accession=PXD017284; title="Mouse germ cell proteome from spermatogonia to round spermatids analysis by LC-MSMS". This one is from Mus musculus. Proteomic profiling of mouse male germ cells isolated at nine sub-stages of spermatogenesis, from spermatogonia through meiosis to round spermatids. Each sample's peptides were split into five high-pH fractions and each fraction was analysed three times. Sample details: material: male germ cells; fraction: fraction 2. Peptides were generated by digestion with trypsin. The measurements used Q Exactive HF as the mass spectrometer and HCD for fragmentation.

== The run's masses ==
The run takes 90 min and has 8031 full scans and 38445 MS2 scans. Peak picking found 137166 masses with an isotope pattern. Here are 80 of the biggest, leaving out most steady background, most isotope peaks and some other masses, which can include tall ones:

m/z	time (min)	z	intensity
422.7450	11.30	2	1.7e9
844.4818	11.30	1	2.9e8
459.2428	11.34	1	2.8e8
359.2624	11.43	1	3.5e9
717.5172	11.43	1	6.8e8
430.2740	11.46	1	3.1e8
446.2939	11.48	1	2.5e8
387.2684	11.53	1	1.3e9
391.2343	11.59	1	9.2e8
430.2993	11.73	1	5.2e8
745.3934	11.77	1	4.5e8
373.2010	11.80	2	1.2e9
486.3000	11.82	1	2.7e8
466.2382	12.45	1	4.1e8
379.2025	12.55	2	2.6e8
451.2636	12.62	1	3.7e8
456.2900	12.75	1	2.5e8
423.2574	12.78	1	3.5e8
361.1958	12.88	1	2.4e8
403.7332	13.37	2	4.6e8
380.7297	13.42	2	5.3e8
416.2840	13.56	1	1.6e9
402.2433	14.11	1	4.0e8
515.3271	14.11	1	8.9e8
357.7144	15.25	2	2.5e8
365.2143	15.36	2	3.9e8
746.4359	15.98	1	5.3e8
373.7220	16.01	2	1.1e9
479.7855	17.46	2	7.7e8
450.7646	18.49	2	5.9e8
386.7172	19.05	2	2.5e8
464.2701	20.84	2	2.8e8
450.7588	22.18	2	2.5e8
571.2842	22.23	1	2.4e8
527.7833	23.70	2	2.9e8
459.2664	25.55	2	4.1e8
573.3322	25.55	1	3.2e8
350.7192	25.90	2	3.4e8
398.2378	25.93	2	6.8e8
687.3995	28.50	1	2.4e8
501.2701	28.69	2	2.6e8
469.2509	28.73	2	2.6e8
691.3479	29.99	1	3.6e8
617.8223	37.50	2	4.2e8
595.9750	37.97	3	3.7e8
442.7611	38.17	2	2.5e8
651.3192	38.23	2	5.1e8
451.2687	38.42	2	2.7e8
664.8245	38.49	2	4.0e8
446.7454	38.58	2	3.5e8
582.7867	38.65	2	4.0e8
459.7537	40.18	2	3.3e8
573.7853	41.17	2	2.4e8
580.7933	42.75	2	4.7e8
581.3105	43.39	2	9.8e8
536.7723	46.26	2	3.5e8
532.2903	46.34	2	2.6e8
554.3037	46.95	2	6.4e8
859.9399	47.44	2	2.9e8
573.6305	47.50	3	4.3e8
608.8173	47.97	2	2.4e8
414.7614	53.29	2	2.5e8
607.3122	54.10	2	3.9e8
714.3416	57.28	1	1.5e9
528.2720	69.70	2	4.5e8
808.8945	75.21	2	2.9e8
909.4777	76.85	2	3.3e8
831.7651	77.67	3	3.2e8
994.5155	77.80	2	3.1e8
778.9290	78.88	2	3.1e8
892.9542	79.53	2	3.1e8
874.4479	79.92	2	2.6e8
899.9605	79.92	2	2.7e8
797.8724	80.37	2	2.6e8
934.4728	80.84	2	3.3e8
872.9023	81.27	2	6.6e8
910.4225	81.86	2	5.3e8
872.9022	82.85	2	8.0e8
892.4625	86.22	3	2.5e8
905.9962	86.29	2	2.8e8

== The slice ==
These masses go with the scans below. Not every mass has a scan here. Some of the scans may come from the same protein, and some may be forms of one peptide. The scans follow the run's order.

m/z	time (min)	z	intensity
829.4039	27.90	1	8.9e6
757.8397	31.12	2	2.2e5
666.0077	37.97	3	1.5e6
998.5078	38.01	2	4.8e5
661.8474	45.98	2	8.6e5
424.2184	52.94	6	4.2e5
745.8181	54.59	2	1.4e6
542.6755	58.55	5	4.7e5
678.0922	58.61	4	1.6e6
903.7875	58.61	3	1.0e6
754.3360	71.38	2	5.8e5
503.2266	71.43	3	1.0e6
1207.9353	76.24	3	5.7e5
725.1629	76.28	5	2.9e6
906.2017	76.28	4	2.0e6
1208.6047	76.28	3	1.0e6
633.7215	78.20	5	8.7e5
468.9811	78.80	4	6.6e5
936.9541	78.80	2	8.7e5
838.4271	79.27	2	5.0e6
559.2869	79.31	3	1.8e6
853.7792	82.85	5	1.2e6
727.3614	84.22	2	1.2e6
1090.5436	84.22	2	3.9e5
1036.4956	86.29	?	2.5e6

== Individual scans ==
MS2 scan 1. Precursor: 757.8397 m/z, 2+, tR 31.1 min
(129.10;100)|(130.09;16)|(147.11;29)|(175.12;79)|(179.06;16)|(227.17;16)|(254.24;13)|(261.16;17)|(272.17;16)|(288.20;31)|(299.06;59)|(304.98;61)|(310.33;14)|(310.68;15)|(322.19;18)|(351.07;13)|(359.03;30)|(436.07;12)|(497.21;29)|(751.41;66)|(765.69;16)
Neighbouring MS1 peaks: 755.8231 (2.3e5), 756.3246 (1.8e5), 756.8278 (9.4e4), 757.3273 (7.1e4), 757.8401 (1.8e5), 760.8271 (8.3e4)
Ion assignments: no ion series assigned
Top hit: no confident match

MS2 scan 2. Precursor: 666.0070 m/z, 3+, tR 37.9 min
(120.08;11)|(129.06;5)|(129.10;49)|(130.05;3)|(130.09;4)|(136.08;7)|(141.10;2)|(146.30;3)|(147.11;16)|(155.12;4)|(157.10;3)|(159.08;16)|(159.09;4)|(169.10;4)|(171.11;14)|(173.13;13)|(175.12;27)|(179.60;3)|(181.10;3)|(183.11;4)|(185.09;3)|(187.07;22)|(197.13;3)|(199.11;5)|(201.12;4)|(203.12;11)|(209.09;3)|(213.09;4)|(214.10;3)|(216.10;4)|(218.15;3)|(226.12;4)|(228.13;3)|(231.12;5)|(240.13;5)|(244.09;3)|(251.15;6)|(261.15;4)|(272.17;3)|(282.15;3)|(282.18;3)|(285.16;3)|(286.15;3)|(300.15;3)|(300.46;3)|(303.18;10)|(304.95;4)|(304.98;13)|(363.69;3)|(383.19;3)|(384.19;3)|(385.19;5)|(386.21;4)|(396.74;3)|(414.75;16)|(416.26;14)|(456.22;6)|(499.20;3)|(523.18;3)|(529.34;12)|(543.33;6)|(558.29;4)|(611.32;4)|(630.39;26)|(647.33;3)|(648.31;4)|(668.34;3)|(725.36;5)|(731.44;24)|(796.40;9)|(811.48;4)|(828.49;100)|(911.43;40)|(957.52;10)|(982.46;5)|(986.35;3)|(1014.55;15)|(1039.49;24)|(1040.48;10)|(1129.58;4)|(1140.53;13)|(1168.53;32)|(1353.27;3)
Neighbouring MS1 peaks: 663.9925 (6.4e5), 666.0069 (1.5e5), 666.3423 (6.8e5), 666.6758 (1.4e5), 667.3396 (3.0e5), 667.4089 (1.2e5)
Ion assignments: 828.49 y7, 911.43 b10, 1168.53 b13, 175.12 y1, 630.39 y5, 1039.49 b12, 731.44 y6, 187.07 int(AD), 159.08 b2, 414.75 y7²⁺, 1014.55 y9, 171.11 int(PT-CO), 416.26 y3, 1140.53 a13, 529.34 y4, 303.18 y2, 796.40 b9, 456.22 b10²⁺, 199.11 int(PT), 982.46 b11, 129.06 int(GA), 725.36 b8, 226.12 int(PQ), 386.21 b4, 611.32 b6, 668.34 b7, 181.10 int(PT-H2O), 285.16 y2-H2O, 300.15 int(PTT), 286.15 y2-NH3, 282.15 int(PTT-H2O), 244.09 int(GAD)
Top hit: TGARPQGGADAGEPTTLLQR (0.99)
Source protein: DNA-binding protein Rfx5 (Rfx5, Q9JL61)

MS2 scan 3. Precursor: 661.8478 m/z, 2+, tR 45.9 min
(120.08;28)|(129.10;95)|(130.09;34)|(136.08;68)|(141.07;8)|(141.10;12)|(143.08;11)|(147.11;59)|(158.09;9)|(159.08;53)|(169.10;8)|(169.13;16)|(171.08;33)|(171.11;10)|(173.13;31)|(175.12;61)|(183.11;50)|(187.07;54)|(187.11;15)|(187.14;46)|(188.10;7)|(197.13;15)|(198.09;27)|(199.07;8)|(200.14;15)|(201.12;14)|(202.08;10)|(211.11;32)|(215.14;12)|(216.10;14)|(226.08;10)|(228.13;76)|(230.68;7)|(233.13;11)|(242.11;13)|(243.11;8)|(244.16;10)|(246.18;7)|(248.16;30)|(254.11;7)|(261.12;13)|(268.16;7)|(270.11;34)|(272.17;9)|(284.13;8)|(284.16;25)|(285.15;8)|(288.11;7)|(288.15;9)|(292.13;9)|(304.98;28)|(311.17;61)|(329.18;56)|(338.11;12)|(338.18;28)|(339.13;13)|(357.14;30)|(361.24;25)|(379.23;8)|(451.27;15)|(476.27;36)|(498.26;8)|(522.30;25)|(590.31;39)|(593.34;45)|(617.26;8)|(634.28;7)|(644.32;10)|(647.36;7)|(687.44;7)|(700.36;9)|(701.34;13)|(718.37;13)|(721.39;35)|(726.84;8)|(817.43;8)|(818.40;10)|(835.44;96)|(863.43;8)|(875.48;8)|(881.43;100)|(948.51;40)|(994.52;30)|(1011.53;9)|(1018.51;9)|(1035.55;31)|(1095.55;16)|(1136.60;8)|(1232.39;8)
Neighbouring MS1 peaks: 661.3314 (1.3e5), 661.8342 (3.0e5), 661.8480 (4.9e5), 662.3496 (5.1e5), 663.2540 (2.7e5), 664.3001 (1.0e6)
Ion assignments: 881.43 y7, 129.10 y1-H2O, 228.13 b2, 136.08 imm(Y), 311.17 b3-H2O, 147.11 y1, 329.18 b3, 590.31 y5, 476.27 y4, 130.09 y1-NH3, 211.11 b2-NH3, 994.52 y8, 248.16 y2, 361.24 y3, 1095.55 y9, 200.14 a2, 718.37 y6, 701.34 y6-NH3, 700.36 y6-H2O, 863.43 y7-H2O
Top hit: LNTIYQNN(deam)LTK (0.90); alternatively LNTIYQN(deam)NLTK (0.05)
Source protein: Glutathione reductase, mitochondrial (Gsr, P47791)

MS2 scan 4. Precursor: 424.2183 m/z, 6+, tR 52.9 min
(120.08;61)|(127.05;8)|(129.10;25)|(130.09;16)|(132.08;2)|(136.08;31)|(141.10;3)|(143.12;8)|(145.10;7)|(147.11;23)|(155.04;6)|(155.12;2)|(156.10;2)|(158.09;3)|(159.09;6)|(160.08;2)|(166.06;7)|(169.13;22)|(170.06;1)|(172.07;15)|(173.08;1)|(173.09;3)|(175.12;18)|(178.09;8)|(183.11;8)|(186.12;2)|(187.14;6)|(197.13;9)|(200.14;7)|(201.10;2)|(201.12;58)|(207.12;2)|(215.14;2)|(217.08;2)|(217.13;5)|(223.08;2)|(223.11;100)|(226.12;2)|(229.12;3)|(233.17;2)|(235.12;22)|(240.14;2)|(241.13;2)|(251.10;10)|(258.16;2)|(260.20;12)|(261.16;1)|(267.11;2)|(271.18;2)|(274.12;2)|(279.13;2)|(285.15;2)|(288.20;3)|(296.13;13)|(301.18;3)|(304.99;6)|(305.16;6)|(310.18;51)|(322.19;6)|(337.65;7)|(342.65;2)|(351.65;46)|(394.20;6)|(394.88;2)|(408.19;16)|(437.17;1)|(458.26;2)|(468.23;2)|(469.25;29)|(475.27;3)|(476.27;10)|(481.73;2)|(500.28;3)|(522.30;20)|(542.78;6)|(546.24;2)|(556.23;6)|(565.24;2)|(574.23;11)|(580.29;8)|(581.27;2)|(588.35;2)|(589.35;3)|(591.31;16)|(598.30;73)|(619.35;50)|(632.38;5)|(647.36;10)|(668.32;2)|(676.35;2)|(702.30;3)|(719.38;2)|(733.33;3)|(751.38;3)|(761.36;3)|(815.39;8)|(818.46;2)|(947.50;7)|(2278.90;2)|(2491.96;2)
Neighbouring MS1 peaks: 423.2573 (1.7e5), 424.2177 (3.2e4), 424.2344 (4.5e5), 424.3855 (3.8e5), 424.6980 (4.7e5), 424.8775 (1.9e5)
Ion assignments: 120.08 imm(F), 351.65 b6²⁺, 129.10 y1-H2O, 147.11 y1, 235.12 b2, 130.09 y1-NH3, 408.19 b7²⁺, 591.31 y10²⁺, 260.20 y2, 574.23 b5, 476.27 y4, 815.39 b7, 947.50 y8, 542.78 y9²⁺, 556.23 b5-H2O, 702.30 b6, 207.12 a2, 565.24 int(PDSHQ), 481.73 b8²⁺, 818.46 y7, 342.65 b6-H2O²⁺, 719.38 y6, 458.26 y4-H2O, 546.24 a5, 285.15 int(IGN), 437.17 b4
Top hit: HPDSHQLFIGNLPHEVDKSELK (0.99)
Source protein: Ras GTPase-activating protein-binding protein 1 (G3bp1, P97855)

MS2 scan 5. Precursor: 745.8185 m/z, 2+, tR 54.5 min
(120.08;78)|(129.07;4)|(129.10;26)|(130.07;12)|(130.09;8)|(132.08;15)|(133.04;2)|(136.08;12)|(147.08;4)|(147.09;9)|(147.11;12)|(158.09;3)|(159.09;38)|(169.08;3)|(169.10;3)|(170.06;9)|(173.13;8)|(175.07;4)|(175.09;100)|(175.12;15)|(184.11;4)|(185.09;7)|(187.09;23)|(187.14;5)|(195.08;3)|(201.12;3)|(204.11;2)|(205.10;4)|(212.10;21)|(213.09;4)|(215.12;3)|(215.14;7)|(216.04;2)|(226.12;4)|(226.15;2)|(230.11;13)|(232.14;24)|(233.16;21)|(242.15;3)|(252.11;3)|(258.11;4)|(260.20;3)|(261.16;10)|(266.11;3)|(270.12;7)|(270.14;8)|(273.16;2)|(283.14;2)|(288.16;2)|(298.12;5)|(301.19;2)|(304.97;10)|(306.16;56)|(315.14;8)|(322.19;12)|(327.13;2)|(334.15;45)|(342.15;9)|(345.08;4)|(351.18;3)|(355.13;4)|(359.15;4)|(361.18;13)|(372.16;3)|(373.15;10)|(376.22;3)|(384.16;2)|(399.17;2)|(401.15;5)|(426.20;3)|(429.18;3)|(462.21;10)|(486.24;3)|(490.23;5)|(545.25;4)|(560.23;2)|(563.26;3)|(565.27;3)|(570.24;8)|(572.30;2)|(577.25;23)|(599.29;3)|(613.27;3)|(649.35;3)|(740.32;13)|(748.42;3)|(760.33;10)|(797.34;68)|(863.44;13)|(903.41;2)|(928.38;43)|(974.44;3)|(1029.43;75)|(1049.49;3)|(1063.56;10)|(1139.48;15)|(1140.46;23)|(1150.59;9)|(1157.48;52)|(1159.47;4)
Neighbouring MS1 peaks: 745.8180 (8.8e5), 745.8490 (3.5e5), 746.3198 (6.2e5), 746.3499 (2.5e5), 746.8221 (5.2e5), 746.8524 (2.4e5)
Ion assignments: 120.08 imm(F), 1029.43 y9, 797.34 y7, 306.16 a2, 1157.48 y10, 334.15 b2, 928.38 y8, 159.09 imm(W), 232.14 y2, 577.25 y5, 1140.46 y10-NH3, 212.10 int(QT-H2O), 175.12 y1, 1139.48 y10-H2O, 230.11 int(QT), 361.18 y3, 740.32 y6, 136.08 imm(Y), 462.21 b3, 315.14 int(WQ), 570.24 y10-H2O²⁺, 490.23 y4, 545.25 b4-H2O, 563.26 b4, 215.12 y2-NH3, 158.09 y1-NH3, 399.17 y7²⁺, 560.23 y5-NH3
Top hit: FWQTMGYSEEGR (0.99)
Source protein: tRNA-splicing endonuclease subunit Sen54 (Tsen54, Q8C2A2)

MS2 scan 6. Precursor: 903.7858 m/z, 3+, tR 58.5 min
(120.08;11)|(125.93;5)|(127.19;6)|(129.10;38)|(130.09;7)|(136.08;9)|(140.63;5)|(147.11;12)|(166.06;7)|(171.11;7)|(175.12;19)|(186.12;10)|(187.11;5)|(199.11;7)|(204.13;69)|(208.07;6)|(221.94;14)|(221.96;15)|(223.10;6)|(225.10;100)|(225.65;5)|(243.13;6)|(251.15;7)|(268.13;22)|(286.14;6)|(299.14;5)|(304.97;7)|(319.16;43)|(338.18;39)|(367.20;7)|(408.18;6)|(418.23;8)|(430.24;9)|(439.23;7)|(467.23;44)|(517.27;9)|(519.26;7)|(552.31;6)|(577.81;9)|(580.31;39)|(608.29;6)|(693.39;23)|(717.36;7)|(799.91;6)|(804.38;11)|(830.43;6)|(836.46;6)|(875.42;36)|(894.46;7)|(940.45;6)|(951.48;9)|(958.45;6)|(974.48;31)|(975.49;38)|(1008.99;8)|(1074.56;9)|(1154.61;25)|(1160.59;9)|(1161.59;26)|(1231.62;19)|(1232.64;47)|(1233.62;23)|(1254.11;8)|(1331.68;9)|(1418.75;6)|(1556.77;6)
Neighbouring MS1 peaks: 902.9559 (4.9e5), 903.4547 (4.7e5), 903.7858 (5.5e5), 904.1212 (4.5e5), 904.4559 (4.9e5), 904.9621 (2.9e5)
Ion assignments: 225.10 b2, 204.13 y2, 467.23 b4, 319.16 y3, 580.31 b5, 338.18 b3, 129.10 y1-H2O, 1154.61 y11, 693.39 b6, 147.11 y1, 120.08 imm(F), 186.12 y2-H2O, 136.08 imm(Y), 577.81 y11²⁺, 1008.99 y19²⁺, 418.23 y4, 171.11 int(PT-CO), 130.09 y1-NH3, 199.11 int(PT), 251.15 int(HI), 552.31 a5, 243.13 int(IE), 830.43 y16²⁺, 940.45 y18²⁺, 187.11 y2-NH3
Top hit: SHIEIIHGYATFADGPRPTVEVN(deam)GK (0.99)
Source protein: Glutathione reductase, mitochondrial (Gsr, P47791)

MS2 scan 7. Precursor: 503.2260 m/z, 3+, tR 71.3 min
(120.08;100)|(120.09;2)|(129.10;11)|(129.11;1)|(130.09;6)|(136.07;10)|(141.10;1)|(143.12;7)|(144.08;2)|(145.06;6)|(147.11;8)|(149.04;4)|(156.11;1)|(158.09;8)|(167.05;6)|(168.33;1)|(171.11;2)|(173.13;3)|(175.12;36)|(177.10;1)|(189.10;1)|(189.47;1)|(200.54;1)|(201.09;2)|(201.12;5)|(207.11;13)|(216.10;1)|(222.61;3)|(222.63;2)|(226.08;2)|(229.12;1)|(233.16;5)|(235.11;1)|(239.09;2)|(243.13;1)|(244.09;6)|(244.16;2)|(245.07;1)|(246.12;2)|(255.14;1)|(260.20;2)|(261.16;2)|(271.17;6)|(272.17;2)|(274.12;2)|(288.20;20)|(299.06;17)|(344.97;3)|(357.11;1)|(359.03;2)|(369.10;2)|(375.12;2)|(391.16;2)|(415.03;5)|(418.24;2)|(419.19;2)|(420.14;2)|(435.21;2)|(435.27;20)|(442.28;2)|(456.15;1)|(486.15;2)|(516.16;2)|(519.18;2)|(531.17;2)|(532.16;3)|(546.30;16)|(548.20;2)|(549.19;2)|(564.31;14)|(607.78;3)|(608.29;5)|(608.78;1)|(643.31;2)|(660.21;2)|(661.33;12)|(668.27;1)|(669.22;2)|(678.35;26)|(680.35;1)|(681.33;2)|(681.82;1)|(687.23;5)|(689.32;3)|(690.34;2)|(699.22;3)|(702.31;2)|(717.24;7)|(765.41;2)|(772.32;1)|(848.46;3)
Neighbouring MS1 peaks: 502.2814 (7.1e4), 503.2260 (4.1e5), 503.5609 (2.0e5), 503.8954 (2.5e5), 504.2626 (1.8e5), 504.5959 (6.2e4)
Ion assignments: 120.08 imm(F), 175.12 y1, 678.35 y5, 288.20 y2, 435.27 y3, 546.30 y4-H2O, 564.31 y4, 207.11 int(SF-CO), 661.33 y5-NH3, 158.09 y1-NH3, 143.12 int(GI-CO), 717.24 b7, 244.09 int(NE), 145.06 b2, 271.17 y2-NH3, 233.16 int(FL-CO), 848.46 y7, 699.22 b7-H2O, 532.16 b5, 660.21 b6, 171.11 int(GI), 391.16 int(NEF), 369.10 int(SE(al)Q), 274.12 b3-H2O, 418.24 y3-NH3, 261.16 int(FL), 226.08 int(NE-H2O), 235.11 int(SF), 129.11 imm(R), 216.10 int(NE-CO), 608.78 y10²⁺
Top hit: GSFSEQGINEFLR with an aluminium ion in place of three protons (+23.958 Da) (unlocalised) (0.90)
Source protein: Protein disulfide-isomerase A6 (Pdia6, Q922R8)

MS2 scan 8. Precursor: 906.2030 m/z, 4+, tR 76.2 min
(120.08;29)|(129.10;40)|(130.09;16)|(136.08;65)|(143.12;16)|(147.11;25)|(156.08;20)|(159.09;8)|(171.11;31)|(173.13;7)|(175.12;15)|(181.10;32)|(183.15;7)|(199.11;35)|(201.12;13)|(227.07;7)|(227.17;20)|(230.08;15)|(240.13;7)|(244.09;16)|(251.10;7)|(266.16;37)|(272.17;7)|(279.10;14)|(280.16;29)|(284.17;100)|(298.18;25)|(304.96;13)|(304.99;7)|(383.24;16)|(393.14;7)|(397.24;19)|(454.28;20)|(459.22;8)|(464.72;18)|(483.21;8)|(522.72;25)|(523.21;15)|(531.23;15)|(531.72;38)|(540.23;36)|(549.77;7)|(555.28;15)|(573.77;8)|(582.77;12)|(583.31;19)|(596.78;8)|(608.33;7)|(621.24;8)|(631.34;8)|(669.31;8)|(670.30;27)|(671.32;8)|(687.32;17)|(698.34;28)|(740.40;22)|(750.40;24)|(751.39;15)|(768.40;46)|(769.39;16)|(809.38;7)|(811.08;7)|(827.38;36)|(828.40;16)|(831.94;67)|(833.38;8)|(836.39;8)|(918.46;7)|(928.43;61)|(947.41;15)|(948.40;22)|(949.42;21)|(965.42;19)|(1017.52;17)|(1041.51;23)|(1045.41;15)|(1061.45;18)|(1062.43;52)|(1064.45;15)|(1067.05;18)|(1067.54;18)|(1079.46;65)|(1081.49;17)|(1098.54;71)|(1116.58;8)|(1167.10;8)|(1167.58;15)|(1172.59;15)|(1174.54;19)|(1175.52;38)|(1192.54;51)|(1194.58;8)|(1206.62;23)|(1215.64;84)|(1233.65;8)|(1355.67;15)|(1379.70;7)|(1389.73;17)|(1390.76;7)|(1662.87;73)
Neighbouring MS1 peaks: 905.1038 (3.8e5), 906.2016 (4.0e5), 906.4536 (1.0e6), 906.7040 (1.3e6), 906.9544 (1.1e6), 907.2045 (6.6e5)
Ion assignments: 284.17 y2, 1215.64 y23²⁺, 1662.87 y16, 1098.54 y10, 831.94 y16²⁺, 136.08 imm(Y), 1079.46 b9, 928.43 y8, 1062.43 b9-NH3, 1192.54 b10, 129.10 y1-H2O, 531.72 b9-NH3²⁺, 1175.52 b10-NH3, 266.16 y2-H2O, 827.38 y7, 540.23 b9²⁺, 199.11 int(PT), 181.10 int(PT-H2O), 171.11 int(IG), 280.16 int(PTV-H2O), 120.08 imm(F), 698.34 y6, 670.30 b6-NH3, 298.18 int(PTV), 147.11 y1, 1041.51 y9, 1206.62 y23-H2O²⁺, 948.40 b8-NH3, 454.28 y4, 1174.54 b10-H2O, 583.31 y5, 397.24 int(PTVV), 965.42 b8, 1061.45 b9-H2O, 464.72 y8²⁺, 1067.05 y20²⁺, 1017.52 y19²⁺, 687.32 b6, 143.12 int(IG-CO), 383.24 y3, 244.09 b2, 130.09 y1-NH3, 1355.67 y13, 531.23 b9-H2O²⁺, 947.41 b8-H2O, 555.28 b5-NH3, 230.08 int(DN), 279.10 int(DY), 201.12 int(TV), 483.21 b8²⁺, 596.78 b10²⁺, 1116.58 y21²⁺, 631.34 int(PTVVFS), 833.38 b7-NH3, 1167.10 y22²⁺, 669.31 b6-H2O, 459.22 b4, 393.14 int(YDN), 251.10 int(DY-CO), 549.77 y10²⁺, 173.13 int(TV-CO), 809.38 y7-H2O, 227.07 b2-NH3
Top hit: QDSKLDYDNIPTVVFSHPPIGTVGLTEDEAVHK (0.99)
Source protein: Glutathione reductase, mitochondrial (Gsr, P47791)

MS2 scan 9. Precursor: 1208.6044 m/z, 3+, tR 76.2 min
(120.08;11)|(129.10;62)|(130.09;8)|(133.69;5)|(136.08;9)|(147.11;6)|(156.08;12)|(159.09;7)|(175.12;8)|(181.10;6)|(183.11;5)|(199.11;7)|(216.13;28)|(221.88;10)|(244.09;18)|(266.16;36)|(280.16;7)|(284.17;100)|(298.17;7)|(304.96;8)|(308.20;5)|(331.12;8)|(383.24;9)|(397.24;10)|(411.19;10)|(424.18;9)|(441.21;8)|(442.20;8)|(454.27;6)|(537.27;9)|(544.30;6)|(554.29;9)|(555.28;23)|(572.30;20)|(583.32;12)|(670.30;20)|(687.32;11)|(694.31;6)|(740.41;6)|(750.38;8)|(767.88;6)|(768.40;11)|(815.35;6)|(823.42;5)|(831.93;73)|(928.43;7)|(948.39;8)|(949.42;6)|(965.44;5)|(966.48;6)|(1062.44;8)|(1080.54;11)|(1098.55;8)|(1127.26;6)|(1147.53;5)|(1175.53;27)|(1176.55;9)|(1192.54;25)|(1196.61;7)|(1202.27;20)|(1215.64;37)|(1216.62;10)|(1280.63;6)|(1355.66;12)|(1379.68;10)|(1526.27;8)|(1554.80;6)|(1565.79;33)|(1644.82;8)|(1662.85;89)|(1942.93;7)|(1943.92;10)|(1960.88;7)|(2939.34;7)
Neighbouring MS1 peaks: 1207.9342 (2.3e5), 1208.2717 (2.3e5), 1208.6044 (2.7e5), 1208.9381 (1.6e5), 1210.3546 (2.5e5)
Ion assignments: 284.17 y2, 1662.85 y16, 831.93 y16²⁺, 129.10 y1-H2O, 1215.64 y23²⁺, 266.16 y2-H2O, 1565.79 y15, 216.13 int(SK), 1175.53 b10-NH3, 1192.54 b10, 555.28 b5-NH3, 572.30 b5, 670.30 b6-NH3, 1202.27 precursor-NH3³⁺, 244.09 b2, 1355.66 y13, 583.32 y5, 687.32 b6, 1080.54 y10-H2O, 120.08 imm(F), 397.24 int(PTVV), 1943.92 b17-NH3 isotope, 383.24 y3, 136.08 imm(Y), 554.29 b5-H2O, 1062.44 b9-NH3, 1098.55 y10, 948.39 b8-NH3, 442.20 b4-NH3, 441.21 b4-H2O, 331.12 b3, 130.09 y1-NH3, 1942.93 b17-NH3, 280.16 int(PTV-H2O), 298.17 int(PTV), 199.11 int(PT), 928.43 y8, 181.10 int(PT-H2O), 1280.63 y12-H2O, 544.30 a5, 454.27 y4, 147.11 y1, 823.42 y16-NH3²⁺, 308.20 int(PPI)
Top hit: QDSKLDYDNIPTVVFSHPPIGTVGLTEDEAVHK as its M+2 isotope (0.99)
Source protein: Glutathione reductase, mitochondrial (Gsr, P47791)

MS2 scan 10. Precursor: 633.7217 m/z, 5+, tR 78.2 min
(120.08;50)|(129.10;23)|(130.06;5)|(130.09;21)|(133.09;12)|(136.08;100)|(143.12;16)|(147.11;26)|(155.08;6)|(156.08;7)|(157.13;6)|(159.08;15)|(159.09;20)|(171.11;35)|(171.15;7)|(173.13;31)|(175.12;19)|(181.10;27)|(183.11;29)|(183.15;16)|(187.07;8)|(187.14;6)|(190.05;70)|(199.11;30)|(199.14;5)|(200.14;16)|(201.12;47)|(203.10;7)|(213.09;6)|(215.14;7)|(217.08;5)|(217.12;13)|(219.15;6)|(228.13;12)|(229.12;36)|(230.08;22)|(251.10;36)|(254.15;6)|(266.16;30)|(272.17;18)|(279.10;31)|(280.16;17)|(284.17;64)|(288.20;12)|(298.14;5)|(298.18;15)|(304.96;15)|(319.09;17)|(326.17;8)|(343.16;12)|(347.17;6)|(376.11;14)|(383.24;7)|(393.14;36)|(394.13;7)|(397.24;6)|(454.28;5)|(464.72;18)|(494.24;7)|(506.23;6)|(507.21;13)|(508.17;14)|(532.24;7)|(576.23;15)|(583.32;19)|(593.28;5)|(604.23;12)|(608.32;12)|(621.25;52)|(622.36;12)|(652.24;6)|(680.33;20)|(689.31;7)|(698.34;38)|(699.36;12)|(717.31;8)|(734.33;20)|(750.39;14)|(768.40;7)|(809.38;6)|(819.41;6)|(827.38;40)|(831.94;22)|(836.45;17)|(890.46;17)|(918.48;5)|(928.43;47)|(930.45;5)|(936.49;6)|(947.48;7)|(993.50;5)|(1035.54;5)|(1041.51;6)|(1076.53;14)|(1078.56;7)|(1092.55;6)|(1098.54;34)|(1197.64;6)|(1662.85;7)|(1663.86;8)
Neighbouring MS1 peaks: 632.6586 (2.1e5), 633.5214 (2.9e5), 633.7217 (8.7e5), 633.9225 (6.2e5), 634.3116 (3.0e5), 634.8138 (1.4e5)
Ion assignments: 136.08 imm(Y), 284.17 y2, 621.25 b5, 120.08 imm(F), 928.43 y8, 201.12 a2, 827.38 y7, 698.34 y6, 393.14 int(YDN), 251.10 int(DY-CO), 229.12 b2, 171.11 int(IG), 1098.54 y10, 279.10 int(DY), 199.11 int(PT), 266.16 y2-H2O, 181.10 int(PT-H2O), 147.11 y1, 129.10 y1-H2O, 831.94 y16²⁺, 230.08 int(DN), 130.09 y1-NH3, 680.33 y6-H2O, 734.33 b6, 583.32 y5, 464.72 y8²⁺, 280.16 int(PTV-H2O), 200.14 int(NI-CO), 143.12 int(IG-CO), 298.18 int(PTV), 159.08 int(GT), 508.17 int(DYDN), 507.21 b4, 604.23 b5-NH3, 343.16 int(DNI), 228.13 int(NI), 1663.86 y16 isotope, 717.31 b6-NH3, 171.15 int(VV-CO), 383.24 y3, 1662.85 y16, 215.14 int(LT), 809.38 y7-H2O, 397.24 int(PTVV), 1041.51 y9, 187.14 int(LT-CO), 506.23 int(YDNI), 199.14 int(VV), 454.28 y4
Top hit: LDYDNIPTVVFSHPPIGTVGLTEDEAVHK as its M+1 isotope (0.99)
Source protein: Glutathione reductase, mitochondrial (Gsr, P47791)

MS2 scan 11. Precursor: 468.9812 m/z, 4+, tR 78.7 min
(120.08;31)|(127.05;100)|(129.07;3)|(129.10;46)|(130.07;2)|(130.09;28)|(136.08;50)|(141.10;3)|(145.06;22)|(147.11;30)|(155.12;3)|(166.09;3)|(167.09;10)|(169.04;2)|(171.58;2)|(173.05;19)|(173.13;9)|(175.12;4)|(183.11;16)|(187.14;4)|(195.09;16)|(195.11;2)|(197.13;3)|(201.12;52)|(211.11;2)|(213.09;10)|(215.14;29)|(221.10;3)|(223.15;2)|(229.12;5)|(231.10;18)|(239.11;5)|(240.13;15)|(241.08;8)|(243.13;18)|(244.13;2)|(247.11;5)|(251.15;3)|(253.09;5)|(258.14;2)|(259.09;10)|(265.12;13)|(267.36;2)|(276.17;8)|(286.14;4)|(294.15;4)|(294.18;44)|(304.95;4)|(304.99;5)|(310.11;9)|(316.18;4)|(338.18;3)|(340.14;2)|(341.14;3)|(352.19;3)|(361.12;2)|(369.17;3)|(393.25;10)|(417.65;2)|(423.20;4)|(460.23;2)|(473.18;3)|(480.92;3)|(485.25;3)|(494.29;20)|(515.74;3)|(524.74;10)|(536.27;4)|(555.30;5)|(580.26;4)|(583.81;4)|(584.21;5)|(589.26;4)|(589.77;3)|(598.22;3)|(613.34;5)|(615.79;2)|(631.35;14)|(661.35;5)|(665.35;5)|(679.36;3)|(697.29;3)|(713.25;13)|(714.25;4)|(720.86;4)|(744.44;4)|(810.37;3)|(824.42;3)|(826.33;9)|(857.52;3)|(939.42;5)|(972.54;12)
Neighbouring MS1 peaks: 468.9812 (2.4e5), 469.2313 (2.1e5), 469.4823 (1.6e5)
Ion assignments: 136.08 imm(Y), 129.10 y1-H2O, 294.18 y2, 120.08 imm(F), 147.11 y1, 130.09 y1-NH3, 145.06 a2, 494.29 y4, 173.05 b2, 631.35 y5, 972.54 y8, 393.25 y3, 310.11 int(GHD), 276.17 y2-H2O, 613.34 y5-H2O, 555.30 y9²⁺, 665.35 y11²⁺, 583.81 y10²⁺, 744.44 y6, 316.18 y5²⁺, 423.20 int(GHDL), 286.14 b3, 720.86 y12-H2O²⁺, 197.13 y3²⁺, 857.52 y7, 338.18 int(HTV), 473.18 int(YGHD), 352.19 int(LHT), 485.25 int(HTVF), 258.14 a3
Top hit: GDLEEYGHDLLHTVFK (0.99)
Source protein: Nicotinamide phosphoribosyltransferase (Nampt, Q99KQ4)

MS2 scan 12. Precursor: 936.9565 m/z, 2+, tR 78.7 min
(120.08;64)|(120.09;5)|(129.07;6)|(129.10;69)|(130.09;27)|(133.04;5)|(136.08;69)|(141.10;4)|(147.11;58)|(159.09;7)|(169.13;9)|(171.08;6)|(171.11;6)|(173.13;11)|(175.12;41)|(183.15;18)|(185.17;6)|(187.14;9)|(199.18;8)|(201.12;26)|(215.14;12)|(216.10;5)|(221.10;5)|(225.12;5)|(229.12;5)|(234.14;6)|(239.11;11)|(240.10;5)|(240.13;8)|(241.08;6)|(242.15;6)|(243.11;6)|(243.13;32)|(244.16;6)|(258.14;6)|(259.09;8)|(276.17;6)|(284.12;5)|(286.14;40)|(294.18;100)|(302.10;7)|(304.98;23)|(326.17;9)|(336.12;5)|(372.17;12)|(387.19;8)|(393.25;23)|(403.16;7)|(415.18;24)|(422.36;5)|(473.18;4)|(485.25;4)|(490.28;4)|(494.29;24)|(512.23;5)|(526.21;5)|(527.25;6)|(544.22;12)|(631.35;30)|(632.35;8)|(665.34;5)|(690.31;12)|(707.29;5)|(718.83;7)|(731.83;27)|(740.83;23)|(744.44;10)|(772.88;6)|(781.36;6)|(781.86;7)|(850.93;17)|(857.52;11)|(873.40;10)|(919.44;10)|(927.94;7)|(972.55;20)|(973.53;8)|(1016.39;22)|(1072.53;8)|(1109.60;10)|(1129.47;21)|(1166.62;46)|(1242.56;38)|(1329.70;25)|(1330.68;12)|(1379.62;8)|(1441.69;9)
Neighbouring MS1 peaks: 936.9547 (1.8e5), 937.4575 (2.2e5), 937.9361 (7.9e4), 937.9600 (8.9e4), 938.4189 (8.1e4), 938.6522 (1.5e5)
Same neutral mass as scan 11, in a different charge state and at about the same time. The peaks in common include scan 11's y2, y3, y4, y5, y6, y7, y8 and y11²⁺.
Ion assignments: 294.18 y2, 129.10 y1-H2O, 136.08 imm(Y), 120.08 imm(F), 147.11 y1, 1166.62 y10, 286.14 b3, 1242.56 b11, 243.13 int(LE), 631.35 y5, 731.83 b13-H2O²⁺, 130.09 y1-NH3, 201.12 int(TV), 415.18 b4, 494.29 y4, 740.83 b13²⁺, 393.25 y3, 1016.39 b9, 1129.47 b10, 972.55 y8, 850.93 y14²⁺, 215.14 int(LE-CO), 690.31 b12²⁺, 544.22 b5, 372.17 int(LEE), 239.11 int(HT), 173.13 int(TV-CO), 857.52 y7, 744.44 y6, 1109.60 y9, 1441.69 y12-NH3, 259.09 int(EE), 1379.62 b12, 387.19 a4, 927.94 precursor-H2O²⁺, 241.08 int(EE-H2O), 258.14 a3, 781.36 b14-H2O²⁺, 276.17 y2-H2O, 229.12 int(DL), 665.34 y11²⁺, 707.29 b6, 526.21 b5-H2O, 221.10 int(HT-H2O), 225.12 int(LE-H2O), 485.25 int(HTVF), 473.18 int(YGHD)
Top hit: GDLEEYGHDLLHTVFK (0.99)
Source protein: Nicotinamide phosphoribosyltransferase (Nampt, Q99KQ4)

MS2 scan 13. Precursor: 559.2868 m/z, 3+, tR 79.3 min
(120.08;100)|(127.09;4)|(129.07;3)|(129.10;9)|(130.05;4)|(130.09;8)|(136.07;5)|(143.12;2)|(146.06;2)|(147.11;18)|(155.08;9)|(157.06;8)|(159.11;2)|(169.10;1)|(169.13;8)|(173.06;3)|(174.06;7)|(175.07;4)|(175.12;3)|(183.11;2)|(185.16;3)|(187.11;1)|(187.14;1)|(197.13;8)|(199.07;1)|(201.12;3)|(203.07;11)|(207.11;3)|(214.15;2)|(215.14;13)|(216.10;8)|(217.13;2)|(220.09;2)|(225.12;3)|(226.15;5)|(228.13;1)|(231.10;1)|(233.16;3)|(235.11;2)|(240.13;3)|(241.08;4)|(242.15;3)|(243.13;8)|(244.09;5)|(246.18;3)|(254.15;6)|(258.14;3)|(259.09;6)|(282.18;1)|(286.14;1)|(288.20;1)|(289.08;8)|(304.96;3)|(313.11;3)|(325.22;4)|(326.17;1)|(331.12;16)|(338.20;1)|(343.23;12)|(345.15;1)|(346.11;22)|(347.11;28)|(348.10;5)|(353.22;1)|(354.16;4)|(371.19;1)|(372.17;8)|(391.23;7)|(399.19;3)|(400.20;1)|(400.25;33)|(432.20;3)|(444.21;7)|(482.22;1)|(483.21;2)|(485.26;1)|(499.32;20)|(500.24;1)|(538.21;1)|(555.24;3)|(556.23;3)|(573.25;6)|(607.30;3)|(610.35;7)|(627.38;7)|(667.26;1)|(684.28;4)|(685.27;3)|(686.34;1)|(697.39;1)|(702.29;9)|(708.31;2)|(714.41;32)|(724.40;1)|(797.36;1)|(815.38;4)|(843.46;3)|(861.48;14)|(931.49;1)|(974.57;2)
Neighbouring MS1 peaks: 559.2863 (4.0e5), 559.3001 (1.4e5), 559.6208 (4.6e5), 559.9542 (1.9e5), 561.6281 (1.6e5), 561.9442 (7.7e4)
Ion assignments: 120.08 imm(F), 400.25 y4, 714.41 y7, 499.32 y5, 147.11 y1, 331.12 b3, 861.48 y8, 215.14 int(LE-CO), 343.23 y3, 203.07 b2, 702.29 b6, 129.10 y1-H2O, 155.08 int(GP), 197.13 int(PV), 243.13 int(LE), 169.13 int(PV-CO), 372.17 int(LEE), 130.09 y1-NH3, 216.10 int(SQ), 627.38 y6, 610.35 y6-NH3, 444.21 b4, 259.09 int(EE), 573.25 b5, 254.15 int(VGP), 244.09 int(DQ), 325.22 y3-H2O, 354.16 int(LEE-H2O), 815.38 b7, 241.08 int(EE-H2O), 684.28 b6-H2O, 175.07 a2, 127.09 int(GP-CO), 207.11 int(FS-CO), 225.12 int(LE-H2O), 843.46 y8-H2O, 313.11 b3-H2O, 242.15 int(QL), 555.24 b5-H2O, 685.27 b6-NH3, 556.23 b5-NH3, 246.18 y2, 235.11 int(FS), 974.57 y9, 214.15 int(QL-CO), 697.39 y7-NH3, 371.19 int(QLE), 797.36 b7-H2O, 353.22 int(VGPV), 231.10 int(EE-CO), 485.26 int(LEEL), 228.13 int(QV)
Top hit: SDQLEELFSQVGPVK (0.99)
Source protein: RNA-binding protein 28 (Rbm28, Q8CGC6)

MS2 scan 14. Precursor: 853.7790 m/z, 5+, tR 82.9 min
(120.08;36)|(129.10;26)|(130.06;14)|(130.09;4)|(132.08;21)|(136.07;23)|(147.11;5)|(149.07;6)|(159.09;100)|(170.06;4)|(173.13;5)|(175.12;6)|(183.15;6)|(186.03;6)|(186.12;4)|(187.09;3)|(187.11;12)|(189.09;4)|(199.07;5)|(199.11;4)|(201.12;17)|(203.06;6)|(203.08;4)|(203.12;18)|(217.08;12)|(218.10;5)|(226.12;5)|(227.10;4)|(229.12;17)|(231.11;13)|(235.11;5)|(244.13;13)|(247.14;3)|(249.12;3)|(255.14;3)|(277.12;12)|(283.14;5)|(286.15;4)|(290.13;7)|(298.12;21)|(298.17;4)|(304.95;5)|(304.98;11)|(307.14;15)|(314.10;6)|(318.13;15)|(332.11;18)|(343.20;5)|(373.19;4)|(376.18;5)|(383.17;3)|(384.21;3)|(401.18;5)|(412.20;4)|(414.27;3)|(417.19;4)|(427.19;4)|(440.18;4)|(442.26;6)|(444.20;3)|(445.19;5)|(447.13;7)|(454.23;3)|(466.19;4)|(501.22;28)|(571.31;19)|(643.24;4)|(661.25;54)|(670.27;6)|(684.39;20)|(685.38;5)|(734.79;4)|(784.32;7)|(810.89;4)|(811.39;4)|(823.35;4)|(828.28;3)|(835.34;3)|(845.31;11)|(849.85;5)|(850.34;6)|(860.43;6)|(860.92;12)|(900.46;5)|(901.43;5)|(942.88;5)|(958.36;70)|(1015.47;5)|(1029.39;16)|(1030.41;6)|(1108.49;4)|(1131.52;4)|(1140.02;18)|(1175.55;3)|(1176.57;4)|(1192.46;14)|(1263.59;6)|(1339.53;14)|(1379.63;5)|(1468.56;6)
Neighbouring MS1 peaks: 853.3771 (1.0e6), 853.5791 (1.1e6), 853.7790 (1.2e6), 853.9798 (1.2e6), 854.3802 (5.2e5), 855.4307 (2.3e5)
Ion assignments: 159.09 imm(W), 661.25 y5, 120.08 imm(F), 501.22 y4, 129.10 y1-H2O, 136.07 imm(Y), 684.39 b6, 571.31 b5, 1140.02 b20²⁺, 332.11 int(TDD), 307.14 y2, 244.13 b2, 860.92 b15²⁺ isotope, 447.13 int(DSED), 314.10 int(TDD-H2O), 860.43 b15²⁺, 1263.59 b11, 442.26 b4, 147.11 y1, 376.18 int(VEF), 900.46 b8, 401.18 int(DVW), 1015.47 b9, 226.12 b2-H2O, 343.20 b3, 811.39 b14²⁺ isotope, 286.15 b5²⁺, 1131.52 b20-NH3²⁺, 130.09 y1-NH3, 227.10 b2-NH3, 810.89 b14²⁺, 440.18 int(EFY), 444.20 y3, 414.27 a4, 384.21 b7-H2O²⁺
Top hit: KDVVELTDDTFDKNVLDSEDVWM(ox)VEFYAPWC(cam)GHC(cam)K as its M+1 isotope (0.85)
Source protein: Protein disulfide-isomerase A6 (Pdia6, Q922R8)

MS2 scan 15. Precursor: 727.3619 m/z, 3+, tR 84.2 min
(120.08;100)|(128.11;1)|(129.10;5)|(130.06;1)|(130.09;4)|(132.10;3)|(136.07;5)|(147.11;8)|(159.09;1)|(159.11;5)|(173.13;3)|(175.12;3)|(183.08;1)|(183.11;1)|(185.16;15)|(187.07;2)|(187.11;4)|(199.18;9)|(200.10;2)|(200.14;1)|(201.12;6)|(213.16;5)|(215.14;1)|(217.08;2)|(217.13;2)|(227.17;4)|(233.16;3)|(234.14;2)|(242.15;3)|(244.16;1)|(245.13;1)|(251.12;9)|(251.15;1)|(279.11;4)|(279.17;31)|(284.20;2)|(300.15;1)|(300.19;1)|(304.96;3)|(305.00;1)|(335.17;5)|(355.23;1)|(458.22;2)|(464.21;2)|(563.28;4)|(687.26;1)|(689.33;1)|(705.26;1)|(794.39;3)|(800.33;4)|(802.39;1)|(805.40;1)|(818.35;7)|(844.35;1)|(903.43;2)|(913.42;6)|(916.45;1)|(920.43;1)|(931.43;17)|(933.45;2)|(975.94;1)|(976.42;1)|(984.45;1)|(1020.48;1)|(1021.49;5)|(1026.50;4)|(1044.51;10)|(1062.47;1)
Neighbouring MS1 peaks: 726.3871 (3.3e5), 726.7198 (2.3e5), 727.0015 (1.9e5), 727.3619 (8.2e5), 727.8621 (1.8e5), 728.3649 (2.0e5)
Ion assignments: 185.16 a2, 147.11 y1, 213.16 b2, 129.10 y1-H2O, 335.17 y3, 563.28 y5, 130.09 y1-NH3, 464.21 y4, 933.45 y8, 458.22 y8-H2O²⁺, 916.45 y8-NH3, 975.94 y18-NH3²⁺, 920.43 y17²⁺, 984.45 y18²⁺, 805.40 y7
Top hit: VIQGDGVDINTLQEIVEGMK and a sodium ion in place of a proton (+21.982 Da), position not fixed by the fragments (0.40)
Source protein: Nicotinamide phosphoribosyltransferase (Nampt, Q99KQ4), if the peptide is right

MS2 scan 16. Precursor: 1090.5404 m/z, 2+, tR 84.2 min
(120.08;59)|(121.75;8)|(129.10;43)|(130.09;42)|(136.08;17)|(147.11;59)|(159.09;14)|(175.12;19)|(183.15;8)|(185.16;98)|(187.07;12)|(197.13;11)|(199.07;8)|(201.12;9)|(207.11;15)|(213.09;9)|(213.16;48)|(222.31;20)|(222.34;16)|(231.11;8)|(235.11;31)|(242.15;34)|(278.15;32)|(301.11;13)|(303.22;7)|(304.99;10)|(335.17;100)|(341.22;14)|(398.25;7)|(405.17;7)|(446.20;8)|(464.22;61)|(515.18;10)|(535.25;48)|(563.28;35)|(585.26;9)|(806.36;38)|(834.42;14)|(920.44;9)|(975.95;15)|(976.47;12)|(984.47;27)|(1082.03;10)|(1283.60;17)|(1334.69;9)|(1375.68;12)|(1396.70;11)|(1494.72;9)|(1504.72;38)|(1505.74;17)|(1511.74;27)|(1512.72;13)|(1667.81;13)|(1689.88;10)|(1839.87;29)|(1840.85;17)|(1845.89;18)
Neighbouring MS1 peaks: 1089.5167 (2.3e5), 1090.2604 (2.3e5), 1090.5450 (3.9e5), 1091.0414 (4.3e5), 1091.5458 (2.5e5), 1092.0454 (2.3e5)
Ion assignments: 335.17 y3, 185.16 a2, 464.22 y4, 147.11 y1, 213.16 b2, 129.10 y1-H2O, 130.09 y1-NH3, 1504.72 b14, 563.28 y5, 242.15 int(IQ), 278.15 y2, 1839.87 y17, 984.47 y18²⁺, 1511.74 y13, 1845.89 b17, 1283.60 y11, 975.95 y18-NH3²⁺, 341.22 b3, 834.42 y15²⁺, 301.11 int(QGD), 1667.81 y15, 187.07 int(EG), 1396.70 y12, 1082.03 precursor-NH3²⁺, 1494.72 y13-NH3, 920.44 y17²⁺, 446.20 y4-H2O, 398.25 b4
Top hit: VIQGDGVDINTLQEIVEGMK and a sodium ion in place of a proton (+21.982 Da), position not fixed by the fragments (0.90)
Source protein: Nicotinamide phosphoribosyltransferase (Nampt, Q99KQ4)

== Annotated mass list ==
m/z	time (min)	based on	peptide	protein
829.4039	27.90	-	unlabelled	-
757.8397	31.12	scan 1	unlabelled	-
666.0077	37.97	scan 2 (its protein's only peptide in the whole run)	TGARPQGGADAGEPTTLLQR	Rfx5 (rests on one peptide)
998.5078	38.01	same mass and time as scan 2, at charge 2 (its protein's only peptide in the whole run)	TGARPQGGADAGEPTTLLQR	Rfx5 (rests on one peptide)
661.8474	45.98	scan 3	LNTIYQNN(deam)LTK (site uncertain)	Gsr
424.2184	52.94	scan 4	HPDSHQLFIGNLPHEVDKSELK	G3bp1
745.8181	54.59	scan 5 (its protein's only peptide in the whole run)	FWQTMGYSEEGR	Tsen54 (rests on one peptide)
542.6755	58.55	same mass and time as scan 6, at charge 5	SHIEIIHGYATFADGPRPTVEVN(deam)GK	Gsr
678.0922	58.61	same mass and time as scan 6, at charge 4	SHIEIIHGYATFADGPRPTVEVN(deam)GK	Gsr
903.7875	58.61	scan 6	SHIEIIHGYATFADGPRPTVEVN(deam)GK	Gsr
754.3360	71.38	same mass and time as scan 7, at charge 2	GSFSEQGINEFLR plus an aluminium ion in place of three protons (+23.958 Da), site not determined	Pdia6
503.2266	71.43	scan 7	GSFSEQGINEFLR, carrying an aluminium ion in place of three protons (+23.958 Da) at an undetermined site	Pdia6
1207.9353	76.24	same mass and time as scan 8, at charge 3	QDSKLDYDNIPTVVFSHPPIGTVGLTEDEAVHK	Gsr
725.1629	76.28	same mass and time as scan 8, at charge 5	QDSKLDYDNIPTVVFSHPPIGTVGLTEDEAVHK	Gsr
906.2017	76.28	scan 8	QDSKLDYDNIPTVVFSHPPIGTVGLTEDEAVHK	Gsr
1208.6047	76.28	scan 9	QDSKLDYDNIPTVVFSHPPIGTVGLTEDEAVHK as its M+2 isotope	Gsr
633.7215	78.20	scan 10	LDYDNIPTVVFSHPPIGTVGLTEDEAVHK as its M+1 isotope	Gsr
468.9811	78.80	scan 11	GDLEEYGHDLLHTVFK	Nampt
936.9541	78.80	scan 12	GDLEEYGHDLLHTVFK	Nampt
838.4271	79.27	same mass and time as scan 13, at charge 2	SDQLEELFSQVGPVK	Rbm28
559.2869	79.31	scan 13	SDQLEELFSQVGPVK	Rbm28
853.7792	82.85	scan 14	KDVVELTDDTFDKNVLDSEDVWM(ox)VEFYAPWC(cam)GHC(cam)K as its M+1 isotope	Pdia6
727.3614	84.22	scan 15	VIQGDGVDINTLQEIVEGMK + a sodium ion in place of a proton (+21.982 Da) (site open) (only a guess)	Nampt, if the peptide is right
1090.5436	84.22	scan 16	VIQGDGVDINTLQEIVEGMK plus a sodium ion in place of a proton (+21.982 Da), site not determined	Nampt
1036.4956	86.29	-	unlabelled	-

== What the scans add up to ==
- Scans 3, 6, 8, 9 and 10: 4 peptides of Glutathione reductase, mitochondrial (Gsr, P47791). These scans cover residues 132-167 and 380-412 of its 500 residues.
- Scans 7 and 14: 2 peptides of Protein disulfide-isomerase A6 (Pdia6, Q922R8). These scans cover residues 160-194 and 374-386 of its 440 residues.
- Scans 11, 12 and 16: 2 peptides of Nicotinamide phosphoribosyltransferase (Nampt, Q99KQ4). These scans cover residues 350-369 and 448-463 of its 491 residues. Scan 15 may belong here too.